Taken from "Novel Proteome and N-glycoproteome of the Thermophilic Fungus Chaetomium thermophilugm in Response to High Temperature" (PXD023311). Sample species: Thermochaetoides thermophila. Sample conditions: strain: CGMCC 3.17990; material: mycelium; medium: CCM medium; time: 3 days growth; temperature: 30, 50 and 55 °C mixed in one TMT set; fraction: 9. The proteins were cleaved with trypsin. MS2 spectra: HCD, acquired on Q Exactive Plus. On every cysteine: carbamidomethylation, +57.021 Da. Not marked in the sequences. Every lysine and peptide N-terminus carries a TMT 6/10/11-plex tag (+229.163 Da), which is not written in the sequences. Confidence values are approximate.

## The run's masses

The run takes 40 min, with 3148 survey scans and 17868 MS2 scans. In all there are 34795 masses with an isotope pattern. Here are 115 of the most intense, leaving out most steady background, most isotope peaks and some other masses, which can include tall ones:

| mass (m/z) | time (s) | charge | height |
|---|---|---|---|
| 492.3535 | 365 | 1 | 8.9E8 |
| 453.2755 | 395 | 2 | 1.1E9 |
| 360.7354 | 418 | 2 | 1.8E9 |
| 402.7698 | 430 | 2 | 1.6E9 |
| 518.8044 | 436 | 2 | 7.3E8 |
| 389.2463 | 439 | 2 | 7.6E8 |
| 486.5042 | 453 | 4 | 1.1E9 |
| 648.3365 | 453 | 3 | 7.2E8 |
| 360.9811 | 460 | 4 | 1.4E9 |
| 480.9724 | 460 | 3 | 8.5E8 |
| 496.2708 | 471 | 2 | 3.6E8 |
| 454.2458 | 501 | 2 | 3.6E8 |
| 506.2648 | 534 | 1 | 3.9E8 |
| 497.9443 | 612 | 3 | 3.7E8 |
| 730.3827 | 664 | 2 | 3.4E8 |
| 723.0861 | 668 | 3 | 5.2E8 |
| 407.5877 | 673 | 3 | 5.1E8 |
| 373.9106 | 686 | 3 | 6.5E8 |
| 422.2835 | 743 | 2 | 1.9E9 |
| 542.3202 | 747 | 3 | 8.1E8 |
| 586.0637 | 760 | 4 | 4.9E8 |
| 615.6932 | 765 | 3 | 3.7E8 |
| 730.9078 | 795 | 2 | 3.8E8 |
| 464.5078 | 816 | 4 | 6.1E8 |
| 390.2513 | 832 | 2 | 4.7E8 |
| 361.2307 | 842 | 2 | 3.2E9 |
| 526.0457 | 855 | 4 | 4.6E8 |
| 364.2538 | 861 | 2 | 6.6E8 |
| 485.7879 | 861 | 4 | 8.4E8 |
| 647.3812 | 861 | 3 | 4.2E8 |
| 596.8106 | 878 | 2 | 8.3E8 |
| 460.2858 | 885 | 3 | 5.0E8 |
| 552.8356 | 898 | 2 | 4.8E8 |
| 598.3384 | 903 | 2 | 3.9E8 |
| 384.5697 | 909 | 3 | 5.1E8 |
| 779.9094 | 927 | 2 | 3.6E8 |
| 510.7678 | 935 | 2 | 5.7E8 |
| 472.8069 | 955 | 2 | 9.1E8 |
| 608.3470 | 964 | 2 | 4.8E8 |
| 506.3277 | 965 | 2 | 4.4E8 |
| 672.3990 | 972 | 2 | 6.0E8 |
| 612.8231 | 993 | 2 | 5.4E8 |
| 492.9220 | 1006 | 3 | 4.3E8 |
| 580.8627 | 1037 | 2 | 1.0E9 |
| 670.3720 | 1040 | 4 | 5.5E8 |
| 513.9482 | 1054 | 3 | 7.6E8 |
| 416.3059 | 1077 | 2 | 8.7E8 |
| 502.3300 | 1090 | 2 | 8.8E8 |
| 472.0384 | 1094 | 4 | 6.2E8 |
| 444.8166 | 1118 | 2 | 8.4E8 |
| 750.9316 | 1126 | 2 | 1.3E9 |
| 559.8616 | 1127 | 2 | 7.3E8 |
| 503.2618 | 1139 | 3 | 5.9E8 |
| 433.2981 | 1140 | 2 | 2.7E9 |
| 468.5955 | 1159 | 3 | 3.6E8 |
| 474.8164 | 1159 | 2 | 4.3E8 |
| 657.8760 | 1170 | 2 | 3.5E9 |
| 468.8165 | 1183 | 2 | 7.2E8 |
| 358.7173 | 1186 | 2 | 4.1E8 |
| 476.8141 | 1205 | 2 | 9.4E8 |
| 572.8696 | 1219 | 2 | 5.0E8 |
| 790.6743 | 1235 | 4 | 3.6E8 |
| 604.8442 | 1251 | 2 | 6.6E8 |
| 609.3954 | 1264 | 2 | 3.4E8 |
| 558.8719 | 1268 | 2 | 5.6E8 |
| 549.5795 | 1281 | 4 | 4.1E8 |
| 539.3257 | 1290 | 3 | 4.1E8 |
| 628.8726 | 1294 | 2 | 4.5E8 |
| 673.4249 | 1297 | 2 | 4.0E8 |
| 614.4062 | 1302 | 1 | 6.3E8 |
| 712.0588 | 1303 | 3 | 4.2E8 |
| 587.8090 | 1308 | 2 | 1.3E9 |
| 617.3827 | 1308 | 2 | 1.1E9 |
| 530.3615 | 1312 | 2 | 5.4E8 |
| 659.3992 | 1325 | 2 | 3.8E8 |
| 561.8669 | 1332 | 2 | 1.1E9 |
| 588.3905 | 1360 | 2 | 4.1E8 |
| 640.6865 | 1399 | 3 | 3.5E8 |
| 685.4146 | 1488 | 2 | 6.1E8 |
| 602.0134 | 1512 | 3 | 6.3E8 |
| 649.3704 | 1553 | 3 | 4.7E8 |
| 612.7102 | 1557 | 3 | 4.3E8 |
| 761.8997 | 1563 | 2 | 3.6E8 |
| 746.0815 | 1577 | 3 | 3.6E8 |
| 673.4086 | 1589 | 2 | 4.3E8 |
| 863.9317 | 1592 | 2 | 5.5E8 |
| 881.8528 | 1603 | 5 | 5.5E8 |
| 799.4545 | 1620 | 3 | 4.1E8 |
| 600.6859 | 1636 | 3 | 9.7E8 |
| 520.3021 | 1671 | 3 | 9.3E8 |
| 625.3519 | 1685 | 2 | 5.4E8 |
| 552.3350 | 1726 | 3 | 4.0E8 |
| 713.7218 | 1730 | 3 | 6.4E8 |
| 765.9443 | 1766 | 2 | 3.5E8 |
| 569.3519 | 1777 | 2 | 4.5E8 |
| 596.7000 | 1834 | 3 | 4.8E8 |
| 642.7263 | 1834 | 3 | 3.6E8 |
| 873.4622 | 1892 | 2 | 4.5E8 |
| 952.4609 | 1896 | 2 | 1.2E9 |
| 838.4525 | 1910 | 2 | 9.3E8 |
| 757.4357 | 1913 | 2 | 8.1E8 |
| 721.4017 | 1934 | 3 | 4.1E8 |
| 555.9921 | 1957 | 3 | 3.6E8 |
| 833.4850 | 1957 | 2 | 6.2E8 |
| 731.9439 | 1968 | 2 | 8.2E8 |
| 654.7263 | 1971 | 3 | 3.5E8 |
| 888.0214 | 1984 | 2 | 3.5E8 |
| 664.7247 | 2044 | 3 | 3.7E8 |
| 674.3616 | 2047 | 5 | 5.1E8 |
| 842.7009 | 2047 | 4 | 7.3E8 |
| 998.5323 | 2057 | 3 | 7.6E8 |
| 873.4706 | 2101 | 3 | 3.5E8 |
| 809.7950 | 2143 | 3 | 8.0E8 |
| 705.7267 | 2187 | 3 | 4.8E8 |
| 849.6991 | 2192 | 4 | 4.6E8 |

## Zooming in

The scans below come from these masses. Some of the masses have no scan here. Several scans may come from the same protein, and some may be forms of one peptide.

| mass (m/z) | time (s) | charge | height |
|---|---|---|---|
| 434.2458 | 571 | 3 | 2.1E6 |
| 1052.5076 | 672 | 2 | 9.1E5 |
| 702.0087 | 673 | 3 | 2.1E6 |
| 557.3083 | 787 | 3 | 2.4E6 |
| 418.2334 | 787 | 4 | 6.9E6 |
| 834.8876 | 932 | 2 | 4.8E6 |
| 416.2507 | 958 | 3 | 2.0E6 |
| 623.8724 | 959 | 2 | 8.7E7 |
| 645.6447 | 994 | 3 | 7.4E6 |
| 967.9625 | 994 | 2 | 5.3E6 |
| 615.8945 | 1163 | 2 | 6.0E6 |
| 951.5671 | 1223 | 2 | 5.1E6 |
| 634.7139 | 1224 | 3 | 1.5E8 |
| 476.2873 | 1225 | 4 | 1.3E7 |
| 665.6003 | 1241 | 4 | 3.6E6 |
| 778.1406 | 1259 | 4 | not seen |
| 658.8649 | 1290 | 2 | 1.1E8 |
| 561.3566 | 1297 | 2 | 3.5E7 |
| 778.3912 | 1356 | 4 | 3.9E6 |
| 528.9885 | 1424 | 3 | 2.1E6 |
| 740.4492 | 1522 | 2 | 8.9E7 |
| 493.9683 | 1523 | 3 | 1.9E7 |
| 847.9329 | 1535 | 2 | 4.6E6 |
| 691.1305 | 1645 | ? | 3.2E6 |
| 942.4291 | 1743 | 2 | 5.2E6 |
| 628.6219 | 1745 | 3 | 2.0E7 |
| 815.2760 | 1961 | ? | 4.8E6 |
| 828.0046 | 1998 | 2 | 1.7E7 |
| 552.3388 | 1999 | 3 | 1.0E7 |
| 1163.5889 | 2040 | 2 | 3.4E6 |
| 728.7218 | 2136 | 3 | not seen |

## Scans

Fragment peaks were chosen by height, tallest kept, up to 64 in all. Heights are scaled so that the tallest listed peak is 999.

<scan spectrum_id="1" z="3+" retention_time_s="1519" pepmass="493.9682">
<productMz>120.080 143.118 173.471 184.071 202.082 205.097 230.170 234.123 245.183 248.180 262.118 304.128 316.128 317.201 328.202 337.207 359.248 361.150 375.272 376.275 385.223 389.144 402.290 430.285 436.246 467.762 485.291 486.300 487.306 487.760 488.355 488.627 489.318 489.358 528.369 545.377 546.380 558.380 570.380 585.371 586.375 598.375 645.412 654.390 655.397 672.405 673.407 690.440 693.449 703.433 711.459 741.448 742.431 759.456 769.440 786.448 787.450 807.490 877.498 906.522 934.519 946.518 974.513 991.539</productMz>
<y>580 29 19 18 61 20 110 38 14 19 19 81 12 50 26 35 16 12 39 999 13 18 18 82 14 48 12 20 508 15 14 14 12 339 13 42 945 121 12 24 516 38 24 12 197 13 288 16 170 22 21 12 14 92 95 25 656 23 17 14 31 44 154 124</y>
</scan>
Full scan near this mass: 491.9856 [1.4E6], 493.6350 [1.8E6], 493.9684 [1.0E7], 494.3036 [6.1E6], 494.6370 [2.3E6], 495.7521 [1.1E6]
Hits:
1. SLGVSNFGIK: 99%
Protein: Reductase-like protein (CTHT_0035900, G0S725, Chaetomium thermophilum)
Interpreted peaks: 376.28 -> y1 | 489.36 -> y2 | 245.18 -> y2++ | 546.38 -> y3 | 693.45 -> y4 | 807.49 -> y5 | 317.20 -> b1 | 430.29 -> b2 | 487.31 -> b3 | 586.38 -> b4 | 673.41 -> b5 | 787.45 -> b6 | 934.52 -> b7 | 991.54 -> b8 | 359.25 -> y1-NH3 | 528.37 -> y3-H2O | 877.50 -> y6-NH3 | 655.40 -> b5-H2O | 769.44 -> b6-H2O | 974.51 -> b8-NH3 | 402.29 -> a2 | 558.38 -> a4 | 645.41 -> a5 | 759.46 -> a6 | 906.52 -> a7 | 184.07 -> internal SN-H2O | 202.08 -> internal SN | 205.10 -> internal FG | 234.12 -> internal NF-CO | 262.12 -> internal NF | 120.08 -> immonium F | 230.17 -> intact tag

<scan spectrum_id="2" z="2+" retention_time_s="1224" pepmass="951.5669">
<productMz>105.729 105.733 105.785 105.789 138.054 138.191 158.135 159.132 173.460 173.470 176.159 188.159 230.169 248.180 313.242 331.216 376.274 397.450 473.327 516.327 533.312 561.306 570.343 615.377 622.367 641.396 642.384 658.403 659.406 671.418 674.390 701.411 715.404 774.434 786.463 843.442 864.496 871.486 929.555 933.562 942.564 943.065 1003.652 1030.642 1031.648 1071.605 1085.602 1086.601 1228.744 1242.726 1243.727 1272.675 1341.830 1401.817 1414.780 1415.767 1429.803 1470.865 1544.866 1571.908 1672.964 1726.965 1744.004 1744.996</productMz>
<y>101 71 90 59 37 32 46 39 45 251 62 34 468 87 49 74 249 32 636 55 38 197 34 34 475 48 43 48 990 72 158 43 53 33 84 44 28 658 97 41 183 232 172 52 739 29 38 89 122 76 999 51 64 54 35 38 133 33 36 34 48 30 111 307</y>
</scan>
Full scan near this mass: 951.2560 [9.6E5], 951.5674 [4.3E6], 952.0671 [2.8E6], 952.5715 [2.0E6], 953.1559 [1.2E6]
Hits:
1. TTELKPDWPK: 99%
Protein: Putative heat shock protein (CTHT_0055270, G0SBY8, Chaetomium thermophilum)
Interpreted peaks: 376.27 -> y1 | 473.33 -> y2 | 659.41 -> y3 | 774.43 -> y4 | 871.49 -> y5 | 1228.74 -> y6 | 1341.83 -> y7 | 671.42 -> y7++ | 1470.87 -> y8 | 1571.91 -> y9 | 786.46 -> y9++ | 331.22 -> b1 | 561.31 -> b3 | 674.39 -> b4 | 1031.65 -> b5 | 516.33 -> b5++ | 1243.73 -> b7 | 622.37 -> b7++ | 1429.80 -> b8 | 715.40 -> b8++ | 641.40 -> y3-H2O | 642.38 -> y3-NH3 | 533.31 -> a3 | 1003.65 -> a5 | 1401.82 -> a8 | 942.56 -> precursor-H2O++ | 570.34 -> internal KPD | 230.17 -> intact tag | 943.07 -> precursor-H2O++ iso1

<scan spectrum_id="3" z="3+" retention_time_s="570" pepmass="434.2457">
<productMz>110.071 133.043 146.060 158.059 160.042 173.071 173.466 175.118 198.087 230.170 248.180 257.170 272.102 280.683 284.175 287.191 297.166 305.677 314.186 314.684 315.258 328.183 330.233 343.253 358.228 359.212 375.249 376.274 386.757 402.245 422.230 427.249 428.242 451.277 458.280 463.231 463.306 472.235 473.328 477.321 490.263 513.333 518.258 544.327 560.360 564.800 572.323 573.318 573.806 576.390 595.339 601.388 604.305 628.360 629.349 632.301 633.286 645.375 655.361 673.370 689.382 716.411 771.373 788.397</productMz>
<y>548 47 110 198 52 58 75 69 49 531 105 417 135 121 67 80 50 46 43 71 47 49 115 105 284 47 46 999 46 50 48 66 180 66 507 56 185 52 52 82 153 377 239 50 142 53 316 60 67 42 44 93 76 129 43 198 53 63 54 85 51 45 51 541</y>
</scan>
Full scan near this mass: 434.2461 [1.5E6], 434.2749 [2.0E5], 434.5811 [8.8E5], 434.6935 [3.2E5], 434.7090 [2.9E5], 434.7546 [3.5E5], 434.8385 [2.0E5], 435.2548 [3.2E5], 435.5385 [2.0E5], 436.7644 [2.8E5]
Hits:
1. LN(+0.98)NTDHK: 99%
Protein: Reductase-like protein (CTHT_0035900, G0S725, Chaetomium thermophilum)
Interpreted peaks: 376.27 -> y1 | 513.33 -> y2 | 257.17 -> y2++ | 628.36 -> y3 | 314.68 -> y3++ | 422.23 -> y5++ | 343.25 -> b1 | 458.28 -> b2 | 572.32 -> b3 | 673.37 -> b4 | 788.40 -> b5 | 463.23 -> b6++ | 305.68 -> y3-H2O++ | 655.36 -> b4-H2O | 771.37 -> b5-NH3 | 315.26 -> a1 | 544.33 -> a3 | 645.38 -> a4 | 428.24 -> precursor-H2O+++ | 110.07 -> immonium H | 230.17 -> intact tag

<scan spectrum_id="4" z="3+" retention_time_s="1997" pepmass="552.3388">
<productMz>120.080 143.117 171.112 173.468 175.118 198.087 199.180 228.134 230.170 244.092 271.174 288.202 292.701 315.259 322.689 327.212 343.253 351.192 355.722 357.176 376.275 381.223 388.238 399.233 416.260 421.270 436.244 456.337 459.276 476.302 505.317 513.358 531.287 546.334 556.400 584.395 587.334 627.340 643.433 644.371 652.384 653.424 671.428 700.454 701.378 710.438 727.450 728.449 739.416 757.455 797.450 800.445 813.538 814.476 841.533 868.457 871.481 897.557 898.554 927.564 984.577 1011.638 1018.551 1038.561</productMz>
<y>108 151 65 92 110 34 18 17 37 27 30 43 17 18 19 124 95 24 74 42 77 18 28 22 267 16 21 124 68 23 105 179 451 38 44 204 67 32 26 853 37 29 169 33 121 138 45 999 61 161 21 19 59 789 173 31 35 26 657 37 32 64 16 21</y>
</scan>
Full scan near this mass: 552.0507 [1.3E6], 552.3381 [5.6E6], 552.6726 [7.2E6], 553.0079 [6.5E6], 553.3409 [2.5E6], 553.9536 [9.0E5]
Hits:
1. LIGASGLGILDQIR: 99%
Protein: Acid phosphatase-like protein (CTHT_0001990, G0RZ77, Chaetomium thermophilum)
Interpreted peaks: 175.12 -> y1 | 288.20 -> y2 | 416.26 -> y3 | 531.29 -> y4 | 644.37 -> y5 | 322.69 -> y5++ | 757.46 -> y6 | 814.48 -> y7 | 927.56 -> y8 | 984.58 -> y9 | 343.25 -> b1 | 456.34 -> b2 | 513.36 -> b3 | 584.40 -> b4 | 671.43 -> b5 | 728.45 -> b6 | 841.53 -> b7 | 898.55 -> b8 | 1011.64 -> b9 | 271.17 -> y2-NH3 | 399.23 -> y3-NH3 | 627.34 -> y5-NH3 | 797.45 -> y7-NH3 | 710.44 -> b6-H2O | 315.26 -> a1 | 556.40 -> a4 | 643.43 -> a5 | 700.45 -> a6 | 813.54 -> a7 | 546.33 -> precursor-H2O+++ | 143.12 -> internal IG-CO | 171.11 -> internal IG | 228.13 -> internal GLG | 244.09 -> internal DQ | 357.18 -> internal LDQ | 230.17 -> intact tag

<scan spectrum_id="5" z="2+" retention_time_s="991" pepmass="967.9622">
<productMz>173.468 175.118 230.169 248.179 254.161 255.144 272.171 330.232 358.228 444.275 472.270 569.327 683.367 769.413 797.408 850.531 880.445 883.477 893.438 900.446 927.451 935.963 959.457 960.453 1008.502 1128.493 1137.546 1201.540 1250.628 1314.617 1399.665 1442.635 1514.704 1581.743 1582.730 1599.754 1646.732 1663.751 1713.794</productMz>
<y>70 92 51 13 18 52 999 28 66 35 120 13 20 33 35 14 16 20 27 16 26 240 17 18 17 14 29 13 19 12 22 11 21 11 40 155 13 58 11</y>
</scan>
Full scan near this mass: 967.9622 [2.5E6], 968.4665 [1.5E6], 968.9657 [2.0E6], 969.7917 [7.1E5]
Hits:
1. QNPNNM(+15.99)QELFSDPR: 99%
Protein: Putative heat shock protein (CTHT_0055270, G0SBY8, Chaetomium thermophilum)
Interpreted peaks: 175.12 -> y1 | 272.17 -> y2 | 358.23 -> b1 | 472.27 -> b2 | 569.33 -> b3 | 683.37 -> b4 | 797.41 -> b5 | 1201.54 -> b8 | 1314.62 -> b9 | 1663.75 -> b12 | 254.16 -> y2-H2O | 255.14 -> y2-NH3 | 880.45 -> b6-CH4SO | 1008.50 -> b7-CH4SO | 1137.55 -> b8-CH4SO | 1250.63 -> b9-CH4SO | 1599.75 -> b12-CH4SO | 1646.73 -> b12-NH3 | 330.23 -> a1 | 444.28 -> a2 | 769.41 -> a5 | 935.96 -> precursor-CH4SO++ | 959.46 -> precursor-NH3++ | 230.17 -> intact tag

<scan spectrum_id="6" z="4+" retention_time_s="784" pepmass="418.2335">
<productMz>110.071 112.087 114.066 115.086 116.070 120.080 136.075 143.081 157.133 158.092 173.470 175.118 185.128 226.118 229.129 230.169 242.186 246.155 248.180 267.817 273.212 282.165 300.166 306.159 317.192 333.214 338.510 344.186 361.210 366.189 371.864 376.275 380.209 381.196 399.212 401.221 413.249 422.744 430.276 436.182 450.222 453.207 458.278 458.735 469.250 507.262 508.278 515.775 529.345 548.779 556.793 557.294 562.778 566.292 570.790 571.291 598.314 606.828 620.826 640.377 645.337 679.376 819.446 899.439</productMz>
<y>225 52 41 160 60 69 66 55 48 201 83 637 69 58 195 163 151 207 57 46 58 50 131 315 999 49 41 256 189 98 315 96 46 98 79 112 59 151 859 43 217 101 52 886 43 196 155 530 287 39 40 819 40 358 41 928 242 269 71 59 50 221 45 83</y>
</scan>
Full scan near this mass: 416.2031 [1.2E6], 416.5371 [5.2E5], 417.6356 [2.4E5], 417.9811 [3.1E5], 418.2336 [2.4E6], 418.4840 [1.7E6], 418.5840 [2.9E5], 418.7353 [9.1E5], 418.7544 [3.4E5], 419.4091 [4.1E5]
Hits:
1. MFHRDPQVLAAR: 99%
Protein: Uncharacterized protein (CTHT_0069900, G0SHG1, Chaetomium thermophilum)
Interpreted peaks: 175.12 -> y1 | 246.16 -> y2 | 317.19 -> y3 | 430.28 -> y4 | 529.35 -> y5 | 361.21 -> b1 | 508.28 -> b2 | 645.34 -> b3 | 401.22 -> b4++ | 267.82 -> b4+++ | 458.74 -> b5++ | 306.16 -> b5+++ | 507.26 -> b6++ | 338.51 -> b6+++ | 571.29 -> b7++ | 381.20 -> b7+++ | 620.83 -> b8++ | 158.09 -> y1-NH3 | 229.13 -> y2-NH3 | 300.17 -> y3-NH3 | 413.25 -> y4-NH3 | 640.38 -> y6-NH3 | 899.44 -> b5-NH3 | 450.22 -> b5-NH3++ | 562.78 -> b7-NH3++ | 333.21 -> a1 | 115.09 -> internal AA-CO | 143.08 -> internal AA | 157.13 -> internal LA-CO | 185.13 -> internal LA | 226.12 -> internal PQ | 110.07 -> immonium H | 112.09 -> immonium R-NH3 | 120.08 -> immonium F | 230.17 -> intact tag

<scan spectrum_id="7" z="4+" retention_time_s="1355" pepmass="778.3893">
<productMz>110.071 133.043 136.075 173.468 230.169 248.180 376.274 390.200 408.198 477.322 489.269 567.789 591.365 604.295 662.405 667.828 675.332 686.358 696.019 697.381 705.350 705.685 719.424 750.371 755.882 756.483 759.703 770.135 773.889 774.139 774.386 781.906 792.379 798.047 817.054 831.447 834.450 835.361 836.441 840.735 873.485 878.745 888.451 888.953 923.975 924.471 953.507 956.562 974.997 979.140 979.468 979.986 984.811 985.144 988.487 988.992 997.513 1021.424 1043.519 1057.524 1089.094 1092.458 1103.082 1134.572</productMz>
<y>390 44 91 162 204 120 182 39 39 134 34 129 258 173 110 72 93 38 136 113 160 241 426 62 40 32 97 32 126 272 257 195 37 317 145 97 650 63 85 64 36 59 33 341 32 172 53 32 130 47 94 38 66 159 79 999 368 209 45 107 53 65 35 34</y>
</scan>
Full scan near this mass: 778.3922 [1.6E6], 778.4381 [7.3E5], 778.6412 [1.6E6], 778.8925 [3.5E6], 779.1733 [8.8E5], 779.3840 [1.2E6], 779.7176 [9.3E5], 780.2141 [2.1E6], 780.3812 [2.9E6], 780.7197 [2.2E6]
Hits:
1. CVDACADALKVDAEHYN(+0.98)GANTK: 99%
Protein: Putative heat shock protein (CTHT_0055270, G0SBY8, Chaetomium thermophilum)
Interpreted peaks: 376.27 -> y1 | 477.32 -> y2 | 591.37 -> y3 | 662.41 -> y4 | 719.42 -> y5 | 834.45 -> y6 | 997.51 -> y7 | 1134.57 -> y8 | 567.79 -> y8++ | 667.83 -> y10++ | 953.51 -> y13++ | 697.38 -> y15+++ | 1103.08 -> y16++ | 390.20 -> b1 | 489.27 -> b2 | 604.30 -> b3 | 675.33 -> b4 | 835.36 -> b5 | 1021.42 -> b7 | 1092.46 -> b8 | 781.91 -> b10++ | 831.45 -> b11++ | 888.95 -> b12++ | 924.47 -> b13++ | 988.99 -> b14++ | 1057.52 -> b15++ | 705.35 -> b15+++ | 759.70 -> b16+++ | 798.05 -> b17+++ | 817.05 -> b18+++ | 840.74 -> b19+++ | 878.75 -> b20+++ | 979.99 -> b14-H2O++ | 773.89 -> precursor-H2O++++ | 774.14 -> precursor-NH3++++ | 110.07 -> immonium H | 133.04 -> immonium C(cam) | 136.08 -> immonium Y | 230.17 -> intact tag | 705.69 -> b15+++ iso1 | 774.39 -> precursor-NH3++++ iso1

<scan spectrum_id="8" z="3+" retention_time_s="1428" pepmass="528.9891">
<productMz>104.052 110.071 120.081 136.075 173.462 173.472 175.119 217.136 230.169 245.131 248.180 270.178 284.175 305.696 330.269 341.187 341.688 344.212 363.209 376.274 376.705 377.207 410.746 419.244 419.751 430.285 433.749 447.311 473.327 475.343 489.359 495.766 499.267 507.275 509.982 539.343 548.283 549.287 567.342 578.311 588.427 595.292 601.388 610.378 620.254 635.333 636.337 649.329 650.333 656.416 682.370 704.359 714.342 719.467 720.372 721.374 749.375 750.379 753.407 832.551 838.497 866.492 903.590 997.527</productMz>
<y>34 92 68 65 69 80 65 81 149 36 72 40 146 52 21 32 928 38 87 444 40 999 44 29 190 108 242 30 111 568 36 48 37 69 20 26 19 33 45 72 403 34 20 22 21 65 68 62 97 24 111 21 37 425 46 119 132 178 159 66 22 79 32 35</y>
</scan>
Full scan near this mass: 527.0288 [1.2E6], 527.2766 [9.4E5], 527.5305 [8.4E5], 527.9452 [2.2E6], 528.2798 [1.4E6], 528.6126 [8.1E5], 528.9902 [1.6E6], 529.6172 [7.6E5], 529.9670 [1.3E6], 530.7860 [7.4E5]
Hits:
1. SLHDAIMIVK: 99%
Protein: T-complex protein 1 subunit eta (CTHT_0018870, G0S2X8, Chaetomium thermophilum)
Interpreted peaks: 376.27 -> y1 | 475.34 -> y2 | 588.43 -> y3 | 719.47 -> y4 | 832.55 -> y5 | 903.59 -> y6 | 430.29 -> b2 | 567.34 -> b3 | 284.18 -> b3++ | 682.37 -> b4 | 341.69 -> b4++ | 753.41 -> b5 | 377.21 -> b5++ | 866.49 -> b6 | 433.75 -> b6++ | 997.53 -> b7 | 499.27 -> b7++ | 539.34 -> a3 | 838.50 -> a6 | 217.14 -> internal IM-CO | 245.13 -> internal IM | 104.05 -> immonium M | 110.07 -> immonium H | 230.17 -> intact tag
Apparently also in the isolation window: NYAGNIATEMIR, 3+, precursor 527.95. Ions: 175.12 -> y1 | 419.24 -> y3 | 507.28 -> b2 | 548.28 -> y4 | 578.31 -> b3 | 635.33 -> b4 | 649.33 -> y5 | 720.37 -> y6 | 749.38 -> b5

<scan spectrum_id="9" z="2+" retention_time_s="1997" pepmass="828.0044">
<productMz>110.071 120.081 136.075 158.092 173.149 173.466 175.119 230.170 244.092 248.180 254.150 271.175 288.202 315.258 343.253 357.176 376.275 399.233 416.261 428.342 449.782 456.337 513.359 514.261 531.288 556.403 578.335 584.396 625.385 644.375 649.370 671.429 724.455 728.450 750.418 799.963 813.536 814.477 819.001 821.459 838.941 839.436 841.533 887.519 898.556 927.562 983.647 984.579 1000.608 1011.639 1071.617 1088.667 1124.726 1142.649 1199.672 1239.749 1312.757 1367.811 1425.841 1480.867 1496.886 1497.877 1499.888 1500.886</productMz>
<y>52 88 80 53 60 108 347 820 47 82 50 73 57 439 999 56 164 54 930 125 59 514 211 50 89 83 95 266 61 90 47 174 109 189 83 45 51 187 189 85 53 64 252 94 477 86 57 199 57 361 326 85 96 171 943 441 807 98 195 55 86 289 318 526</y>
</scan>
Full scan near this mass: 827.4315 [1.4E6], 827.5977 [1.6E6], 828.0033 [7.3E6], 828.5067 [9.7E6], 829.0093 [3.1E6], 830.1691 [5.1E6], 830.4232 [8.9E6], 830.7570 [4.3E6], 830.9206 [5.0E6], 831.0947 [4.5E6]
Same neutral mass as scan 4, in a different charge state and at about the same time. Recurring here: scan 4's y1, y2, y3, y4, y5, y7, y8 and y9.
Hits:
1. LIGASGLGILDQIR: 99%
Protein: Acid phosphatase-like protein (CTHT_0001990, G0RZ77, Chaetomium thermophilum)
Interpreted peaks: 175.12 -> y1 | 288.20 -> y2 | 416.26 -> y3 | 531.29 -> y4 | 644.38 -> y5 | 814.48 -> y7 | 927.56 -> y8 | 984.58 -> y9 | 1071.62 -> y10 | 1142.65 -> y11 | 1199.67 -> y12 | 1312.76 -> y13 | 343.25 -> b1 | 456.34 -> b2 | 513.36 -> b3 | 584.40 -> b4 | 671.43 -> b5 | 728.45 -> b6 | 841.53 -> b7 | 898.56 -> b8 | 1011.64 -> b9 | 1124.73 -> b10 | 1239.75 -> b11 | 1367.81 -> b12 | 158.09 -> y1-NH3 | 271.18 -> y2-NH3 | 399.23 -> y3-NH3 | 514.26 -> y4-NH3 | 315.26 -> a1 | 428.34 -> a2 | 556.40 -> a4 | 813.54 -> a7 | 983.65 -> a9 | 819.00 -> precursor-H2O++ | 244.09 -> internal DQ | 357.18 -> internal LDQ | 230.17 -> intact tag

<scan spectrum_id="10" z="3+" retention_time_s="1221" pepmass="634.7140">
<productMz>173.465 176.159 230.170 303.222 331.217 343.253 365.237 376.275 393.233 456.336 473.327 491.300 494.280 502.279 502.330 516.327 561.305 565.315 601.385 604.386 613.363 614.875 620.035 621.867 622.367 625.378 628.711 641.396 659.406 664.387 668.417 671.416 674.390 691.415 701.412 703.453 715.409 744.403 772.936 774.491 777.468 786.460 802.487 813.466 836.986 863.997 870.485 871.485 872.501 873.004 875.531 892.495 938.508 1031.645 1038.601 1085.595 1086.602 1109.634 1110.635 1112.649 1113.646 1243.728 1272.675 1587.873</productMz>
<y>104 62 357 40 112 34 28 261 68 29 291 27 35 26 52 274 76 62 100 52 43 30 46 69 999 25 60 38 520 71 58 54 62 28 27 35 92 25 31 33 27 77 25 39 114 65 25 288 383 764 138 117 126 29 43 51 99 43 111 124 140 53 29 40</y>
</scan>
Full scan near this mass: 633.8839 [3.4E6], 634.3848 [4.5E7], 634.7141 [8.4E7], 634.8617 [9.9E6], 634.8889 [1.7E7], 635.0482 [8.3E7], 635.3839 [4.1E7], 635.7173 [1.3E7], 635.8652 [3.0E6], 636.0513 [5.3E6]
The same neutral mass as scan 2, at another charge and at about the same time. Recurring here: scan 2's b7++, b8++, y1, y2, y3, y5, y7++ and y9++.
Hits:
1. TTELKPDWPK: 99%
Protein: Putative heat shock protein (CTHT_0055270, G0SBY8, Chaetomium thermophilum)
Interpreted peaks: 376.28 -> y1 | 473.33 -> y2 | 659.41 -> y3 | 871.49 -> y5 | 614.88 -> y6++ | 671.42 -> y7++ | 786.46 -> y9++ | 331.22 -> b1 | 561.31 -> b3 | 674.39 -> b4 | 1031.65 -> b5 | 516.33 -> b5++ | 1243.73 -> b7 | 622.37 -> b7++ | 715.41 -> b8++ | 641.40 -> y3-H2O | 613.36 -> b7-H2O++ | 303.22 -> a1 | 628.71 -> precursor-H2O+++ | 230.17 -> intact tag
Apparently also in the isolation window: YTAVLDK, 2+, precursor 634.39. Ions: 491.30 -> y2 | 494.28 -> b2 | 565.32 -> b3 | 604.39 -> y3 | 664.39 -> b4 | 703.45 -> y4 | 774.49 -> y5 | 777.47 -> b5 | 892.50 -> b6

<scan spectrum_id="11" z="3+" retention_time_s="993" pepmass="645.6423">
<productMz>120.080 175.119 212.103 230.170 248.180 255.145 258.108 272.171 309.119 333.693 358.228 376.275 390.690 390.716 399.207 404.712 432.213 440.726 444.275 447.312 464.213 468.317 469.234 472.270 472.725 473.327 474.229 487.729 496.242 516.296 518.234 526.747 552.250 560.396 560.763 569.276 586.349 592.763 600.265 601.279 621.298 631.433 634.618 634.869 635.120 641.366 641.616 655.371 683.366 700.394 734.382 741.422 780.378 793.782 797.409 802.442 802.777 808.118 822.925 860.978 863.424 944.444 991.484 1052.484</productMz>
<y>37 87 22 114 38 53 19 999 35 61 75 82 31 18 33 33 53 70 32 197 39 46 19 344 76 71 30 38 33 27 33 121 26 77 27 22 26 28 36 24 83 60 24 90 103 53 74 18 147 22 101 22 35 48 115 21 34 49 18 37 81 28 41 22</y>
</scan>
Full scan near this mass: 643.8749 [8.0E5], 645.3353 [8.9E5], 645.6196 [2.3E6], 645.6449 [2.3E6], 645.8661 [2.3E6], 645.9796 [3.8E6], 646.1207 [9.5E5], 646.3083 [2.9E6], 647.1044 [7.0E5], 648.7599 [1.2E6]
The same neutral mass as scan 5, in a different charge state and at about the same time. The peaks in common include that scan's b1, b2, b4, b5, y1 and y2.
Hits:
1. QNPNNM(+15.99)QELFSDPR: 99%
Protein: Putative heat shock protein (CTHT_0055270, G0SBY8, Chaetomium thermophilum)
Interpreted peaks: 175.12 -> y1 | 272.17 -> y2 | 474.23 -> y4 | 621.30 -> y5 | 734.38 -> y6 | 863.42 -> y7 | 432.21 -> y7++ | 991.48 -> y8 | 496.24 -> y8++ | 358.23 -> b1 | 472.27 -> b2 | 683.37 -> b4 | 797.41 -> b5 | 944.44 -> b6 | 255.15 -> y2-NH3 | 487.73 -> y8-NH3++ | 780.38 -> b5-NH3 | 444.28 -> a2 | 655.37 -> a4 | 212.10 -> internal NP | 258.11 -> internal QE | 120.08 -> immonium F | 230.17 -> intact tag

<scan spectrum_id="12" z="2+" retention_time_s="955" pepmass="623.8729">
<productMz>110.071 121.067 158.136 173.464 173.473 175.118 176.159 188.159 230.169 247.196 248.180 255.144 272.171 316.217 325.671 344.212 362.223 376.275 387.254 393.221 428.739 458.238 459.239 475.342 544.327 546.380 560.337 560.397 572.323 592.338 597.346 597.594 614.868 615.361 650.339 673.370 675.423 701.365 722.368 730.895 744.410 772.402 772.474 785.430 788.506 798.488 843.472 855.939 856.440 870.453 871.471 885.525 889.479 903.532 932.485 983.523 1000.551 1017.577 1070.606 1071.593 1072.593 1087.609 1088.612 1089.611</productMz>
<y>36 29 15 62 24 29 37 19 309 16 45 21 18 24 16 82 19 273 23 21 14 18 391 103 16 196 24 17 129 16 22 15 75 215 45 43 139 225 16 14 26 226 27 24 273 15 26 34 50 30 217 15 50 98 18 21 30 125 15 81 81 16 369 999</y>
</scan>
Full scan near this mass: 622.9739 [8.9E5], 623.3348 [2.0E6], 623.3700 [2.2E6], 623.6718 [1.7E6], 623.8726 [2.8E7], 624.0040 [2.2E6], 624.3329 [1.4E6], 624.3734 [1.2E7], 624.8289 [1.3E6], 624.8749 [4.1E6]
Hits:
1. NDLEAVK: 99%
Protein: Putative heat shock protein (CTHT_0055270, G0SBY8, Chaetomium thermophilum)
Interpreted peaks: 376.28 -> y1 | 475.34 -> y2 | 546.38 -> y3 | 675.42 -> y4 | 788.51 -> y5 | 903.53 -> y6 | 344.21 -> b1 | 459.24 -> b2 | 572.32 -> b3 | 701.37 -> b4 | 772.40 -> b5 | 871.47 -> b6 | 885.53 -> y6-H2O | 316.22 -> a1 | 544.33 -> a3 | 673.37 -> a4 | 744.41 -> a5 | 843.47 -> a6 | 614.87 -> precursor-H2O++ | 615.36 -> precursor-NH3++ | 230.17 -> intact tag

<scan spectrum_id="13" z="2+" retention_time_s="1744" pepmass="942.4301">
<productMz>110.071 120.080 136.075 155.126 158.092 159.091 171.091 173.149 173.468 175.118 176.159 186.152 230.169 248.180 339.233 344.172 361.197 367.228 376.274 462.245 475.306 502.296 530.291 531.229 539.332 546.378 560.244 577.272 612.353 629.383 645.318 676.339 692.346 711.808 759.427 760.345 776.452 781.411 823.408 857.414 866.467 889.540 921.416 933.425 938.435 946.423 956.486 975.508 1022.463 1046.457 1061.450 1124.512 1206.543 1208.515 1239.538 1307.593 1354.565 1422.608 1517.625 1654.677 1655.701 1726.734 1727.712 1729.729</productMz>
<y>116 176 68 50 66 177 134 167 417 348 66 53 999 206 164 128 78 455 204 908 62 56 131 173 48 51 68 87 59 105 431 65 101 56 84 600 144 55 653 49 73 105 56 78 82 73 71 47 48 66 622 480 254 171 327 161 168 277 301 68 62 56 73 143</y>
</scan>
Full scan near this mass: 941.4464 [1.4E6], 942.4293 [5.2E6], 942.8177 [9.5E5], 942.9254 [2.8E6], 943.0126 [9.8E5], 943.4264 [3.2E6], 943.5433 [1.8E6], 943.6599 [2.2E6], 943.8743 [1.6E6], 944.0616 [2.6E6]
Hits:
1. HYDDWDFVDTWR: 99%
Protein: Reductase-like protein (CTHT_0035900, G0S725, Chaetomium thermophilum)
Interpreted peaks: 175.12 -> y1 | 361.20 -> y2 | 462.25 -> y3 | 577.27 -> y4 | 676.34 -> y5 | 823.41 -> y6 | 938.44 -> y7 | 1124.51 -> y8 | 1239.54 -> y9 | 1354.57 -> y10 | 1517.63 -> y11 | 367.23 -> b1 | 530.29 -> b2 | 645.32 -> b3 | 760.35 -> b4 | 946.42 -> b5 | 1061.45 -> b6 | 531.23 -> b6++ | 1208.52 -> b7 | 1307.59 -> b8 | 1422.61 -> b9 | 711.81 -> b9++ | 158.09 -> y1-NH3 | 344.17 -> y2-NH3 | 560.24 -> y4-NH3 | 921.42 -> y7-NH3 | 339.23 -> a1 | 502.30 -> a2 | 933.43 -> precursor-H2O++ | 110.07 -> immonium H | 120.08 -> immonium F | 136.08 -> immonium Y | 159.09 -> immonium W | 230.17 -> intact tag

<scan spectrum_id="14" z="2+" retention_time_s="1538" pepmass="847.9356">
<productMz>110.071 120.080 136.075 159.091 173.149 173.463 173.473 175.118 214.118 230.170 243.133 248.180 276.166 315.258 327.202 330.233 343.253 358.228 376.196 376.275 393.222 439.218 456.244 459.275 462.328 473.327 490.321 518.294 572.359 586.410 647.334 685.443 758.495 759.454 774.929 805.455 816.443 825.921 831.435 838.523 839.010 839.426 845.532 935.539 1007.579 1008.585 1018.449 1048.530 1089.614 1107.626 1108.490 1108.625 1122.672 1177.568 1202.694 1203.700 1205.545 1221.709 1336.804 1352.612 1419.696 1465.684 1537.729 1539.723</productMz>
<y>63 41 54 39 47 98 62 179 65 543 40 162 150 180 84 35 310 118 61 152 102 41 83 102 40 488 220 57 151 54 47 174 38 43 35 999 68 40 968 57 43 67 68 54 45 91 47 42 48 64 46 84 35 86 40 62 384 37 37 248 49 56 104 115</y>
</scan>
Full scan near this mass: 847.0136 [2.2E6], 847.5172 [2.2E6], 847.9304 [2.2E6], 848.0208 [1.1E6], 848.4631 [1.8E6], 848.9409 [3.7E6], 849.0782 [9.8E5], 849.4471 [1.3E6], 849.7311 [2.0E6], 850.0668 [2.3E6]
Hits:
1. IFPTACEELETR: 99%
Protein: Karyogamy protein (CTHT_0067470, G0SGT2, Chaetomium thermophilum)
Interpreted peaks: 175.12 -> y1 | 276.17 -> y2 | 518.29 -> y4 | 647.33 -> y5 | 1108.49 -> y9 | 1205.55 -> y10 | 1352.61 -> y11 | 343.25 -> b1 | 490.32 -> b2 | 759.45 -> b5 | 1048.53 -> b7 | 1177.57 -> b8 | 1419.70 -> b10 | 315.26 -> a1 | 462.33 -> a2 | 839.43 -> precursor-NH3++ | 120.08 -> immonium F | 230.17 -> intact tag
Apparently also in the isolation window: QTLLYSATLPK, 2+, precursor 847.02. Ions: 376.28 -> y1 | 459.28 -> b2 | 473.33 -> y2 | 572.36 -> b3 | 586.41 -> y3 | 685.44 -> b4 | 758.50 -> y5 | 845.53 -> y6 | 935.54 -> b6 | 1008.59 -> y7 | 1107.63 -> b8

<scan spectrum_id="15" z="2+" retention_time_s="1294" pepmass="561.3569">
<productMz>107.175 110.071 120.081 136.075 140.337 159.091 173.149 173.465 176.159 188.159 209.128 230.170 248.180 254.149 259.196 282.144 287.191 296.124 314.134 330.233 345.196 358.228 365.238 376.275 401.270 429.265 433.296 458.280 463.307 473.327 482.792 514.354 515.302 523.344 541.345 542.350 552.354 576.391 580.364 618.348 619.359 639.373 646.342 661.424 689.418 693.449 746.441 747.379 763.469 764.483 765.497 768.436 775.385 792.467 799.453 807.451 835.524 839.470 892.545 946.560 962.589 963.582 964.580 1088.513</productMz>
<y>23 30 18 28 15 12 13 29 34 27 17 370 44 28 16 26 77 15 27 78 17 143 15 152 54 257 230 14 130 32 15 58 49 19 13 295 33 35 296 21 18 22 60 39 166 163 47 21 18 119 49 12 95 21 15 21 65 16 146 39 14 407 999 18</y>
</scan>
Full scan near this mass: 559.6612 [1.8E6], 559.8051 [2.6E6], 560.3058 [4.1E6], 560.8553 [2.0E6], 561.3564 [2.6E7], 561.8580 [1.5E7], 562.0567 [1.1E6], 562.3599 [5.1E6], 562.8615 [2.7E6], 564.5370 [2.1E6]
Hits:
1. GAALFGK: 99%
Protein: Putative heat shock protein (CTHT_0055270, G0SBY8, Chaetomium thermophilum)
Interpreted peaks: 376.28 -> y1 | 433.30 -> y2 | 580.36 -> y3 | 693.45 -> y4 | 764.48 -> y5 | 835.52 -> y6 | 287.19 -> b1 | 358.23 -> b2 | 429.27 -> b3 | 542.35 -> b4 | 689.42 -> b5 | 746.44 -> b6 | 259.20 -> a1 | 330.23 -> a2 | 401.27 -> a3 | 514.35 -> a4 | 661.42 -> a5 | 552.35 -> precursor-H2O++ | 120.08 -> immonium F | 230.17 -> intact tag

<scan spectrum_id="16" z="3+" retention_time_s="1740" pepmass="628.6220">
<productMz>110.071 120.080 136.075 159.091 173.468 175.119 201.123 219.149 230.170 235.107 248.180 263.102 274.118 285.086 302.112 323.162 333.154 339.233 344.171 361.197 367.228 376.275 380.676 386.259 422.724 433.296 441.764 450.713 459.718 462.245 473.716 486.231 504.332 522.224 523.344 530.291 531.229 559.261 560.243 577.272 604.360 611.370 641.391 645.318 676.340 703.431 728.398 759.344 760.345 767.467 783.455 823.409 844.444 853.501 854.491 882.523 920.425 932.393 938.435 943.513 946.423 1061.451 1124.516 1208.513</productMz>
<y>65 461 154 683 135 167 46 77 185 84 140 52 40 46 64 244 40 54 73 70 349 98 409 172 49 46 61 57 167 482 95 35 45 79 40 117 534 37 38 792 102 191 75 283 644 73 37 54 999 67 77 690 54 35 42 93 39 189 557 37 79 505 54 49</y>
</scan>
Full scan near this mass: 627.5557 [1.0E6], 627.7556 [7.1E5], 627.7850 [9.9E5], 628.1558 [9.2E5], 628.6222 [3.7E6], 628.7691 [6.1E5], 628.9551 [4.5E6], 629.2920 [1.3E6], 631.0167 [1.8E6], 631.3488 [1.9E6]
Same neutral mass as scan 13, at another charge and at about the same time. Recurring here: scan 13's y1, y2, y3, y4, y5, y6, y7 and y8.
Hits:
1. HYDDWDFVDTWR: 99%
Protein: Reductase-like protein (CTHT_0035900, G0S725, Chaetomium thermophilum)
Interpreted peaks: 175.12 -> y1 | 361.20 -> y2 | 462.25 -> y3 | 577.27 -> y4 | 676.34 -> y5 | 823.41 -> y6 | 938.44 -> y7 | 1124.52 -> y8 | 367.23 -> b1 | 530.29 -> b2 | 645.32 -> b3 | 323.16 -> b3++ | 760.35 -> b4 | 380.68 -> b4++ | 946.42 -> b5 | 473.72 -> b5++ | 1061.45 -> b6 | 531.23 -> b6++ | 1208.51 -> b7 | 344.17 -> y2-NH3 | 559.26 -> y4-H2O | 560.24 -> y4-NH3 | 920.43 -> y7-H2O | 522.22 -> b6-H2O++ | 339.23 -> a1 | 235.11 -> internal DF-CO | 263.10 -> internal DF | 274.12 -> internal DW-CO | 302.11 -> internal DW | 110.07 -> immonium H | 120.08 -> immonium F | 136.08 -> immonium Y | 159.09 -> immonium W | 230.17 -> intact tag

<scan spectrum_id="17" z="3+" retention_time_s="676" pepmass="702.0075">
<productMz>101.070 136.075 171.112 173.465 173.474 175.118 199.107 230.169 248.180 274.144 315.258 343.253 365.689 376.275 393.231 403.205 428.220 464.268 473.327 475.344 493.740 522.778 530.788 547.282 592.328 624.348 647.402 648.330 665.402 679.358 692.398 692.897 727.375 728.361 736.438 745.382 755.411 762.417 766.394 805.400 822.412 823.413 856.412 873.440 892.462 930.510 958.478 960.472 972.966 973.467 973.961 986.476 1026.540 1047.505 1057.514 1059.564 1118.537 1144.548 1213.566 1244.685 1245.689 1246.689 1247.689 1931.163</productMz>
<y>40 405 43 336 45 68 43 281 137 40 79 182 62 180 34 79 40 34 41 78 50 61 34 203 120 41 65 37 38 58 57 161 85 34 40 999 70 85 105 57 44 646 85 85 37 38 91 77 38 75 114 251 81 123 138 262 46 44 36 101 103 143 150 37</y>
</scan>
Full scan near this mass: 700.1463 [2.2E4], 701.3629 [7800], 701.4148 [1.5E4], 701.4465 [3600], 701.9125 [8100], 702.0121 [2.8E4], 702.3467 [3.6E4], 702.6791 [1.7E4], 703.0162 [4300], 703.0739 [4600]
Hits:
1. YAQSSGYASSQPTPSSTR: 99%
Protein: mitogen-activated protein kinase (CTHT_0022860, G0S4H6, Chaetomium thermophilum)
Interpreted peaks: 175.12 -> y1 | 547.28 -> y5 | 274.14 -> y5++ | 648.33 -> y6 | 745.38 -> y7 | 873.44 -> y8 | 960.47 -> y9 | 1047.51 -> y10 | 1118.54 -> y11 | 393.23 -> b1 | 464.27 -> b2 | 592.33 -> b3 | 679.36 -> b4 | 766.39 -> b5 | 823.41 -> b6 | 986.48 -> b7 | 1057.51 -> b8 | 1144.55 -> b9 | 727.38 -> y7-H2O | 728.36 -> y7-NH3 | 428.22 -> y8-H2O++ | 805.40 -> b6-H2O | 1213.57 -> b10-H2O | 958.48 -> a7 | 171.11 -> internal PT-CO | 199.11 -> internal PT | 101.07 -> immonium Q | 136.08 -> immonium Y | 230.17 -> intact tag
Apparently also in the isolation window: LPAEDRDK, 2+, precursor 701.41. Ions: 376.28 -> y1 | 647.40 -> y3 | 755.41 -> b5 | 1026.54 -> b7 | 1059.56 -> y7

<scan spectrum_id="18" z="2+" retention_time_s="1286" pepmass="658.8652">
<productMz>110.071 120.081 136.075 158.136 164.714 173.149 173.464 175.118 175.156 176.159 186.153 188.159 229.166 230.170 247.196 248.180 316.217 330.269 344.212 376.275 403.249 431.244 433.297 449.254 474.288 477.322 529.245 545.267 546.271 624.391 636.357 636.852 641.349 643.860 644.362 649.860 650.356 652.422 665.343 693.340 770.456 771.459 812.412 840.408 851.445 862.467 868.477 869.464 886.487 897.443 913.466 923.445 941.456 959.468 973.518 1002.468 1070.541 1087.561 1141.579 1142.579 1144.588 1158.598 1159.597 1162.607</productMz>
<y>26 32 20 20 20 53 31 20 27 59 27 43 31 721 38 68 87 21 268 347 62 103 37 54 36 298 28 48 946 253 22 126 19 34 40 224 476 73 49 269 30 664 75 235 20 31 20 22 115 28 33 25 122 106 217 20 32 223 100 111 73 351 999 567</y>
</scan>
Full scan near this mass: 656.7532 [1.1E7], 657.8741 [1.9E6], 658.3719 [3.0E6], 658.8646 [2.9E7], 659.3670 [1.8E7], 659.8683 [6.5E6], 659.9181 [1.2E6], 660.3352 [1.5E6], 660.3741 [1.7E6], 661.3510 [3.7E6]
Hits:
1. NSDFFTK: 99%
Protein: T-complex protein 1 subunit eta (CTHT_0018870, G0S2X8, Chaetomium thermophilum)
Interpreted peaks: 376.28 -> y1 | 477.32 -> y2 | 624.39 -> y3 | 771.46 -> y4 | 886.49 -> y5 | 973.52 -> y6 | 344.21 -> b1 | 431.24 -> b2 | 546.27 -> b3 | 693.34 -> b4 | 840.41 -> b5 | 941.46 -> b6 | 868.48 -> y5-H2O | 869.46 -> y5-NH3 | 529.25 -> b3-NH3 | 923.45 -> b6-H2O | 316.22 -> a1 | 403.25 -> a2 | 665.34 -> a4 | 812.41 -> a5 | 913.47 -> a6 | 649.86 -> precursor-H2O++ | 650.36 -> precursor-NH3++ | 120.08 -> immonium F | 230.17 -> intact tag

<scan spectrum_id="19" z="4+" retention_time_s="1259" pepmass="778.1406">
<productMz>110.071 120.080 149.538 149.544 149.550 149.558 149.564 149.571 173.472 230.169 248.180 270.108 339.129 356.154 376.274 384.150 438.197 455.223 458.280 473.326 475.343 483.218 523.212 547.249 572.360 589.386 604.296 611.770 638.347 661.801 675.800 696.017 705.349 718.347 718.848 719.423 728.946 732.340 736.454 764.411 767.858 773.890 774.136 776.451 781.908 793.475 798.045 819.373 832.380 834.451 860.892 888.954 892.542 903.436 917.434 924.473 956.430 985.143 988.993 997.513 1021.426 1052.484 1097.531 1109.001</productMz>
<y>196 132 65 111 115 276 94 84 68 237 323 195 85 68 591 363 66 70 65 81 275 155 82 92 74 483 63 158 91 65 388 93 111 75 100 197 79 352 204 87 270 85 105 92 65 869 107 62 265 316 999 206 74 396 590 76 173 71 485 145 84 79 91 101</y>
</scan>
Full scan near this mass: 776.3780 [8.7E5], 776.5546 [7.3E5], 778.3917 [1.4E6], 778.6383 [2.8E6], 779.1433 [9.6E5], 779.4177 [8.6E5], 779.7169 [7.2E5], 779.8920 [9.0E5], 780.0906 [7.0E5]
Compared with scan 7, the neutral mass is about 0.99 Da lighter. The peaks in common include that scan's b7, b10++, b12++, b13++, b14++, b15+++, y1 and y5.
Hits:
1. CVDACADALKVDAEHYNGANTK: 65%
Protein: Putative heat shock protein (CTHT_0055270, G0SBY8, Chaetomium thermophilum), if the peptide is right
Interpreted peaks: 376.27 -> y1 | 719.42 -> y5 | 604.30 -> b3 | 1021.43 -> b7 | 781.91 -> b10++ | 888.95 -> b12++ | 924.47 -> b13++ | 988.99 -> b14++ | 705.35 -> b15+++ | 773.89 -> precursor-NH3++++ | 110.07 -> immonium H | 230.17 -> intact tag | 774.14 -> precursor-NH3++++ iso1

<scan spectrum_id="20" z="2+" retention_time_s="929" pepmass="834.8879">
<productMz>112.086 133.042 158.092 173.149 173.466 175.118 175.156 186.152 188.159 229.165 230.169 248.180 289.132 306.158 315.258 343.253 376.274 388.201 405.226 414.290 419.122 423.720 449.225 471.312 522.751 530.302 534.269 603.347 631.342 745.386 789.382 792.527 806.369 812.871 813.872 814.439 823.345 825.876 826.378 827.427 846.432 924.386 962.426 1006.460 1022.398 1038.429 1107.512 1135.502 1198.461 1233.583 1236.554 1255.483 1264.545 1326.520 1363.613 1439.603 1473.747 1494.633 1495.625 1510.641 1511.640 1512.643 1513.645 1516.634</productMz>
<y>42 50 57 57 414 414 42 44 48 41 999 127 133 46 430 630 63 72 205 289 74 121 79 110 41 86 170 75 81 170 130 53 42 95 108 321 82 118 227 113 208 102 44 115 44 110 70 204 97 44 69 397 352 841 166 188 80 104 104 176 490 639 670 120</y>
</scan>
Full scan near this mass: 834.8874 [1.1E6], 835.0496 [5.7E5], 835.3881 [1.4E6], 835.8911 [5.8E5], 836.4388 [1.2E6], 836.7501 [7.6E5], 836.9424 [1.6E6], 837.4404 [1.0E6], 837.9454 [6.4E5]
Hits:
1. IAGCNTCEEVMR: 99%
Protein: mitogen-activated protein kinase (CTHT_0022860, G0S4H6, Chaetomium thermophilum)
Interpreted peaks: 175.12 -> y1 | 306.16 -> y2 | 405.23 -> y3 | 534.27 -> y4 | 823.35 -> y6 | 924.39 -> y7 | 1038.43 -> y8 | 1198.46 -> y9 | 1255.48 -> y10 | 1326.52 -> y11 | 343.25 -> b1 | 414.29 -> b2 | 471.31 -> b3 | 631.34 -> b4 | 745.39 -> b5 | 846.43 -> b6 | 1006.46 -> b7 | 1135.50 -> b8 | 1264.55 -> b9 | 1363.61 -> b10 | 158.09 -> y1-NH3 | 289.13 -> y2-NH3 | 388.20 -> y3-NH3 | 315.26 -> a1 | 603.35 -> a4 | 1107.51 -> a8 | 1236.55 -> a9 | 825.88 -> precursor-H2O++ | 826.38 -> precursor-NH3++ | 419.12 -> internal CEE | 112.09 -> immonium R-NH3 | 133.04 -> immonium C(cam) | 230.17 -> intact tag

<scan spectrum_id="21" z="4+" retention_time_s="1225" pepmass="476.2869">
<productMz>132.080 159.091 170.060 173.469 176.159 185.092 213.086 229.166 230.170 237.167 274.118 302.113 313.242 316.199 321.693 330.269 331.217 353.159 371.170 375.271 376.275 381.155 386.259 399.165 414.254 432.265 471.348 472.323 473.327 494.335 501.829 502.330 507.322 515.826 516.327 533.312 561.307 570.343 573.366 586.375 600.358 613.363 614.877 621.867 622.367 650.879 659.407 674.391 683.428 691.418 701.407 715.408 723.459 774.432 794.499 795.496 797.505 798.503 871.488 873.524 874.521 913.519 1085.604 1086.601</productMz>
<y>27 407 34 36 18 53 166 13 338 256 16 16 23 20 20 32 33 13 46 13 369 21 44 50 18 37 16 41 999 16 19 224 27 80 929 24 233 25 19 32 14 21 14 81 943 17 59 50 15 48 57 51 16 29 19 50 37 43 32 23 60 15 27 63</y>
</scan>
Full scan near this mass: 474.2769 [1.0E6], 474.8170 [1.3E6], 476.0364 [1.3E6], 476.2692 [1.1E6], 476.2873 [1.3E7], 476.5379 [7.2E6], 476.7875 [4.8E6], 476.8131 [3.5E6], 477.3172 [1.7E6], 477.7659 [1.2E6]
The same neutral mass as scan 2, at another charge and at about the same time. Shared peaks include that scan's b5++, b7++, b8++, y1, y2, y3, y4 and y5.
Hits:
1. TTELKPDWPK: 99%
Protein: Putative heat shock protein (CTHT_0055270, G0SBY8, Chaetomium thermophilum)
Interpreted peaks: 376.28 -> y1 | 473.33 -> y2 | 237.17 -> y2++ | 659.41 -> y3 | 774.43 -> y4 | 871.49 -> y5 | 614.88 -> y6++ | 331.22 -> b1 | 432.27 -> b2 | 561.31 -> b3 | 674.39 -> b4 | 516.33 -> b5++ | 622.37 -> b7++ | 715.41 -> b8++ | 321.69 -> y3-NH3++ | 414.25 -> b2-H2O | 507.32 -> b5-H2O++ | 613.36 -> b7-H2O++ | 533.31 -> a3 | 185.09 -> internal PD-CO | 213.09 -> internal PD | 274.12 -> internal DW-CO | 302.11 -> internal DW | 399.17 -> internal PDW | 471.35 -> internal LK | 570.34 -> internal KPD | 683.43 -> internal LKPD | 159.09 -> immonium W | 230.17 -> intact tag

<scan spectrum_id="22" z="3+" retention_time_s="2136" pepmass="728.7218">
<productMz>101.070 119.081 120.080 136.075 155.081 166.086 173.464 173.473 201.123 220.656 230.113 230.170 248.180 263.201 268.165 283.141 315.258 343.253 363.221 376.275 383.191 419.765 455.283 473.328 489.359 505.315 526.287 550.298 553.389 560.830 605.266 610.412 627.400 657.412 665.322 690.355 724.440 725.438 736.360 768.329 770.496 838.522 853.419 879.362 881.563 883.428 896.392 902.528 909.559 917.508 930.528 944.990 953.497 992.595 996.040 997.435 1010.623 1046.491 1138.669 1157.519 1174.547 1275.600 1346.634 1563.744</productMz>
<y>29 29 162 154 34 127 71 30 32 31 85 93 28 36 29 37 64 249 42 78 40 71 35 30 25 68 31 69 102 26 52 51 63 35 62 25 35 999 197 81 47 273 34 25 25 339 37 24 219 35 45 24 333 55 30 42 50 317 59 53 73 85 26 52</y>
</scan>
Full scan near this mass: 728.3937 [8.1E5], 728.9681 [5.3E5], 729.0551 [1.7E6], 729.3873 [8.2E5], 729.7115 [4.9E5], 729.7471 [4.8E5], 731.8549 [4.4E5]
Hits:
1. LPIGDLATQYFADRDIF: 99%
Protein: T-complex protein 1 subunit eta (CTHT_0018870, G0S2X8, Chaetomium thermophilum)
Interpreted peaks: 166.09 -> y1 | 550.30 -> y4 | 665.32 -> y5 | 736.36 -> y6 | 883.43 -> y7 | 1046.49 -> y8 | 1174.55 -> y9 | 1275.60 -> y10 | 1346.63 -> y11 | 343.25 -> b1 | 553.39 -> b3 | 610.41 -> b4 | 725.44 -> b5 | 838.52 -> b6 | 909.56 -> b7 | 1138.67 -> b9 | 953.50 -> b15++ | 1157.52 -> y9-NH3 | 992.60 -> b8-H2O | 944.99 -> b15-NH3++ | 315.26 -> a1 | 881.56 -> a7 | 230.11 -> internal TQ | 268.17 -> internal PIG | 383.19 -> internal PIGD | 101.07 -> immonium Q | 120.08 -> immonium F | 136.08 -> immonium Y | 230.17 -> intact tag

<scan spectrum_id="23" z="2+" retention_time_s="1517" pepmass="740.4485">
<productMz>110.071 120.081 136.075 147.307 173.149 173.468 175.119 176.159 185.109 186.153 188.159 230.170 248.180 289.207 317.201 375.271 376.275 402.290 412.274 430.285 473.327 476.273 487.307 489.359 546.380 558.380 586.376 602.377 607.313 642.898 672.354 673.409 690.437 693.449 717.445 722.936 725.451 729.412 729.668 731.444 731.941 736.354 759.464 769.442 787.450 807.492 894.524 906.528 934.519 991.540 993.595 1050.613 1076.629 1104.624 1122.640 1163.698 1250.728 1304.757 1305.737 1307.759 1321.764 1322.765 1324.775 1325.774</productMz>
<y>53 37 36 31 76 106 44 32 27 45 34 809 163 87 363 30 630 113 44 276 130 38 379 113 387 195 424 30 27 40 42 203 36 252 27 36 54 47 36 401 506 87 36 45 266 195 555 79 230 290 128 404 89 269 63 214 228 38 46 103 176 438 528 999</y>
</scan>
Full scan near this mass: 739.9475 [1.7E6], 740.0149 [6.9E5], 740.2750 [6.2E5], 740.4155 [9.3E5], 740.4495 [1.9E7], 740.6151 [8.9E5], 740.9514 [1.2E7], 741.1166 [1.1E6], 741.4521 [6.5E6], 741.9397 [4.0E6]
The same neutral mass as scan 1, in a different charge state and at about the same time. Recurring here: scan 1's b6, b7, b8, y1, y2, y3, y4 and y5.
Hits:
1. SLGVSNFGIK: 99%
Protein: Reductase-like protein (CTHT_0035900, G0S725, Chaetomium thermophilum)
Interpreted peaks: 376.28 -> y1 | 489.36 -> y2 | 546.38 -> y3 | 693.45 -> y4 | 807.49 -> y5 | 894.52 -> y6 | 993.60 -> y7 | 1050.61 -> y8 | 1163.70 -> y9 | 317.20 -> b1 | 430.29 -> b2 | 487.31 -> b3 | 586.38 -> b4 | 673.41 -> b5 | 787.45 -> b6 | 934.52 -> b7 | 991.54 -> b8 | 1104.62 -> b9 | 412.27 -> b2-H2O | 769.44 -> b6-H2O | 289.21 -> a1 | 402.29 -> a2 | 558.38 -> a4 | 906.53 -> a7 | 1076.63 -> a9 | 731.44 -> precursor-H2O++ | 731.94 -> precursor-NH3++ | 120.08 -> immonium F | 230.17 -> intact tag

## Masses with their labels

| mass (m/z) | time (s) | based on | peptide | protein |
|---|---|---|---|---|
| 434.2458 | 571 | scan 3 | LN(+0.98)NTDHK | Reductase-like protein (G0S725) |
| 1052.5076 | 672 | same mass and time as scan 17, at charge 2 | YAQSSGYASSQPTPSSTR | mitogen-activated protein kinase (G0S4H6) |
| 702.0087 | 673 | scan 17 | YAQSSGYASSQPTPSSTR | mitogen-activated protein kinase (G0S4H6) |
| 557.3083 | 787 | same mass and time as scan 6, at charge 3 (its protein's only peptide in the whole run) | MFHRDPQVLAAR | Uncharacterized protein (G0SHG1) (rests on one peptide) |
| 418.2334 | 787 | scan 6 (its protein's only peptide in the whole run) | MFHRDPQVLAAR | Uncharacterized protein (G0SHG1) (rests on one peptide) |
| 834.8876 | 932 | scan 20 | IAGCNTCEEVMR | mitogen-activated protein kinase (G0S4H6) |
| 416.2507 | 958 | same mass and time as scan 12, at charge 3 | NDLEAVK | Putative heat shock protein (G0SBY8) |
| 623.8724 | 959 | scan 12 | NDLEAVK | Putative heat shock protein (G0SBY8) |
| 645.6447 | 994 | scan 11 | QNPNNM(+15.99)QELFSDPR | Putative heat shock protein (G0SBY8) |
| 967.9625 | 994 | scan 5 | QNPNNM(+15.99)QELFSDPR | Putative heat shock protein (G0SBY8) |
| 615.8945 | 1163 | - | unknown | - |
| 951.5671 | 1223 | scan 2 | TTELKPDWPK | Putative heat shock protein (G0SBY8) |
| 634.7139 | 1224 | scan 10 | TTELKPDWPK | Putative heat shock protein (G0SBY8) |
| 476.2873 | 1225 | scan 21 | TTELKPDWPK | Putative heat shock protein (G0SBY8) |
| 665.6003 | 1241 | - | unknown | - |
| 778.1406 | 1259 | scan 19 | CVDACADALKVDAEHYNGANTK (uncertain) | Putative heat shock protein (G0SBY8), if the peptide is right |
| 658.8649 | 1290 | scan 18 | NSDFFTK | T-complex protein 1 subunit eta (G0S2X8) |
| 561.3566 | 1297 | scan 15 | GAALFGK | Putative heat shock protein (G0SBY8) |
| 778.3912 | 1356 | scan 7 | CVDACADALKVDAEHYN(+0.98)GANTK | Putative heat shock protein (G0SBY8) |
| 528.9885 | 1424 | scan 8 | SLHDAIMIVK | T-complex protein 1 subunit eta (G0S2X8) |
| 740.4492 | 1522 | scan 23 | SLGVSNFGIK | Reductase-like protein (G0S725) |
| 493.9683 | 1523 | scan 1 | SLGVSNFGIK | Reductase-like protein (G0S725) |
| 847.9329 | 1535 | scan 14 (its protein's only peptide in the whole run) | IFPTACEELETR | Karyogamy protein (G0SGT2) (rests on one peptide) |
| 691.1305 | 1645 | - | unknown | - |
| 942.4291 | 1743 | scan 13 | HYDDWDFVDTWR | Reductase-like protein (G0S725) |
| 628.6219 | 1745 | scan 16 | HYDDWDFVDTWR | Reductase-like protein (G0S725) |
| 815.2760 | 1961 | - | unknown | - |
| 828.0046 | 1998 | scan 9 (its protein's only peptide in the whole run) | LIGASGLGILDQIR | Acid phosphatase-like protein (G0RZ77) (rests on one peptide) |
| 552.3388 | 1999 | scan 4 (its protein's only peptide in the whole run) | LIGASGLGILDQIR | Acid phosphatase-like protein (G0RZ77) (rests on one peptide) |
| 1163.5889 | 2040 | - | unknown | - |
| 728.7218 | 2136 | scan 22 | LPIGDLATQYFADRDIF | T-complex protein 1 subunit eta (G0S2X8) |

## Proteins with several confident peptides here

- Scans 1, 3, 13, 16 and 23: 3 peptides of Reductase-like protein (CTHT_0035900, G0S725, Chaetomium thermophilum). These scans cover residues 81-87, 124-135 and 148-157 of its 298 residues.
- Scans 2, 5, 7, 10, 11, 12, 15 and 21: 5 peptides of Putative heat shock protein (CTHT_0055270, G0SBY8, Chaetomium thermophilum). These scans cover residues 64-73, 79-85, 110-116, 172-185 and 478-499 of its 583 residues. Scan 19 may belong here too.
- Scans 8, 18 and 22: 3 peptides of T-complex protein 1 subunit eta (CTHT_0018870, G0S2X8, Chaetomium thermophilum). These scans cover residues 193-199, 316-332 and 411-420 of its 575 residues.
- Scans 17 and 20: 2 peptides of mitogen-activated protein kinase (CTHT_0022860, G0S4H6, Chaetomium thermophilum). These scans cover residues 198-215 and 268-279 of its 902 residues.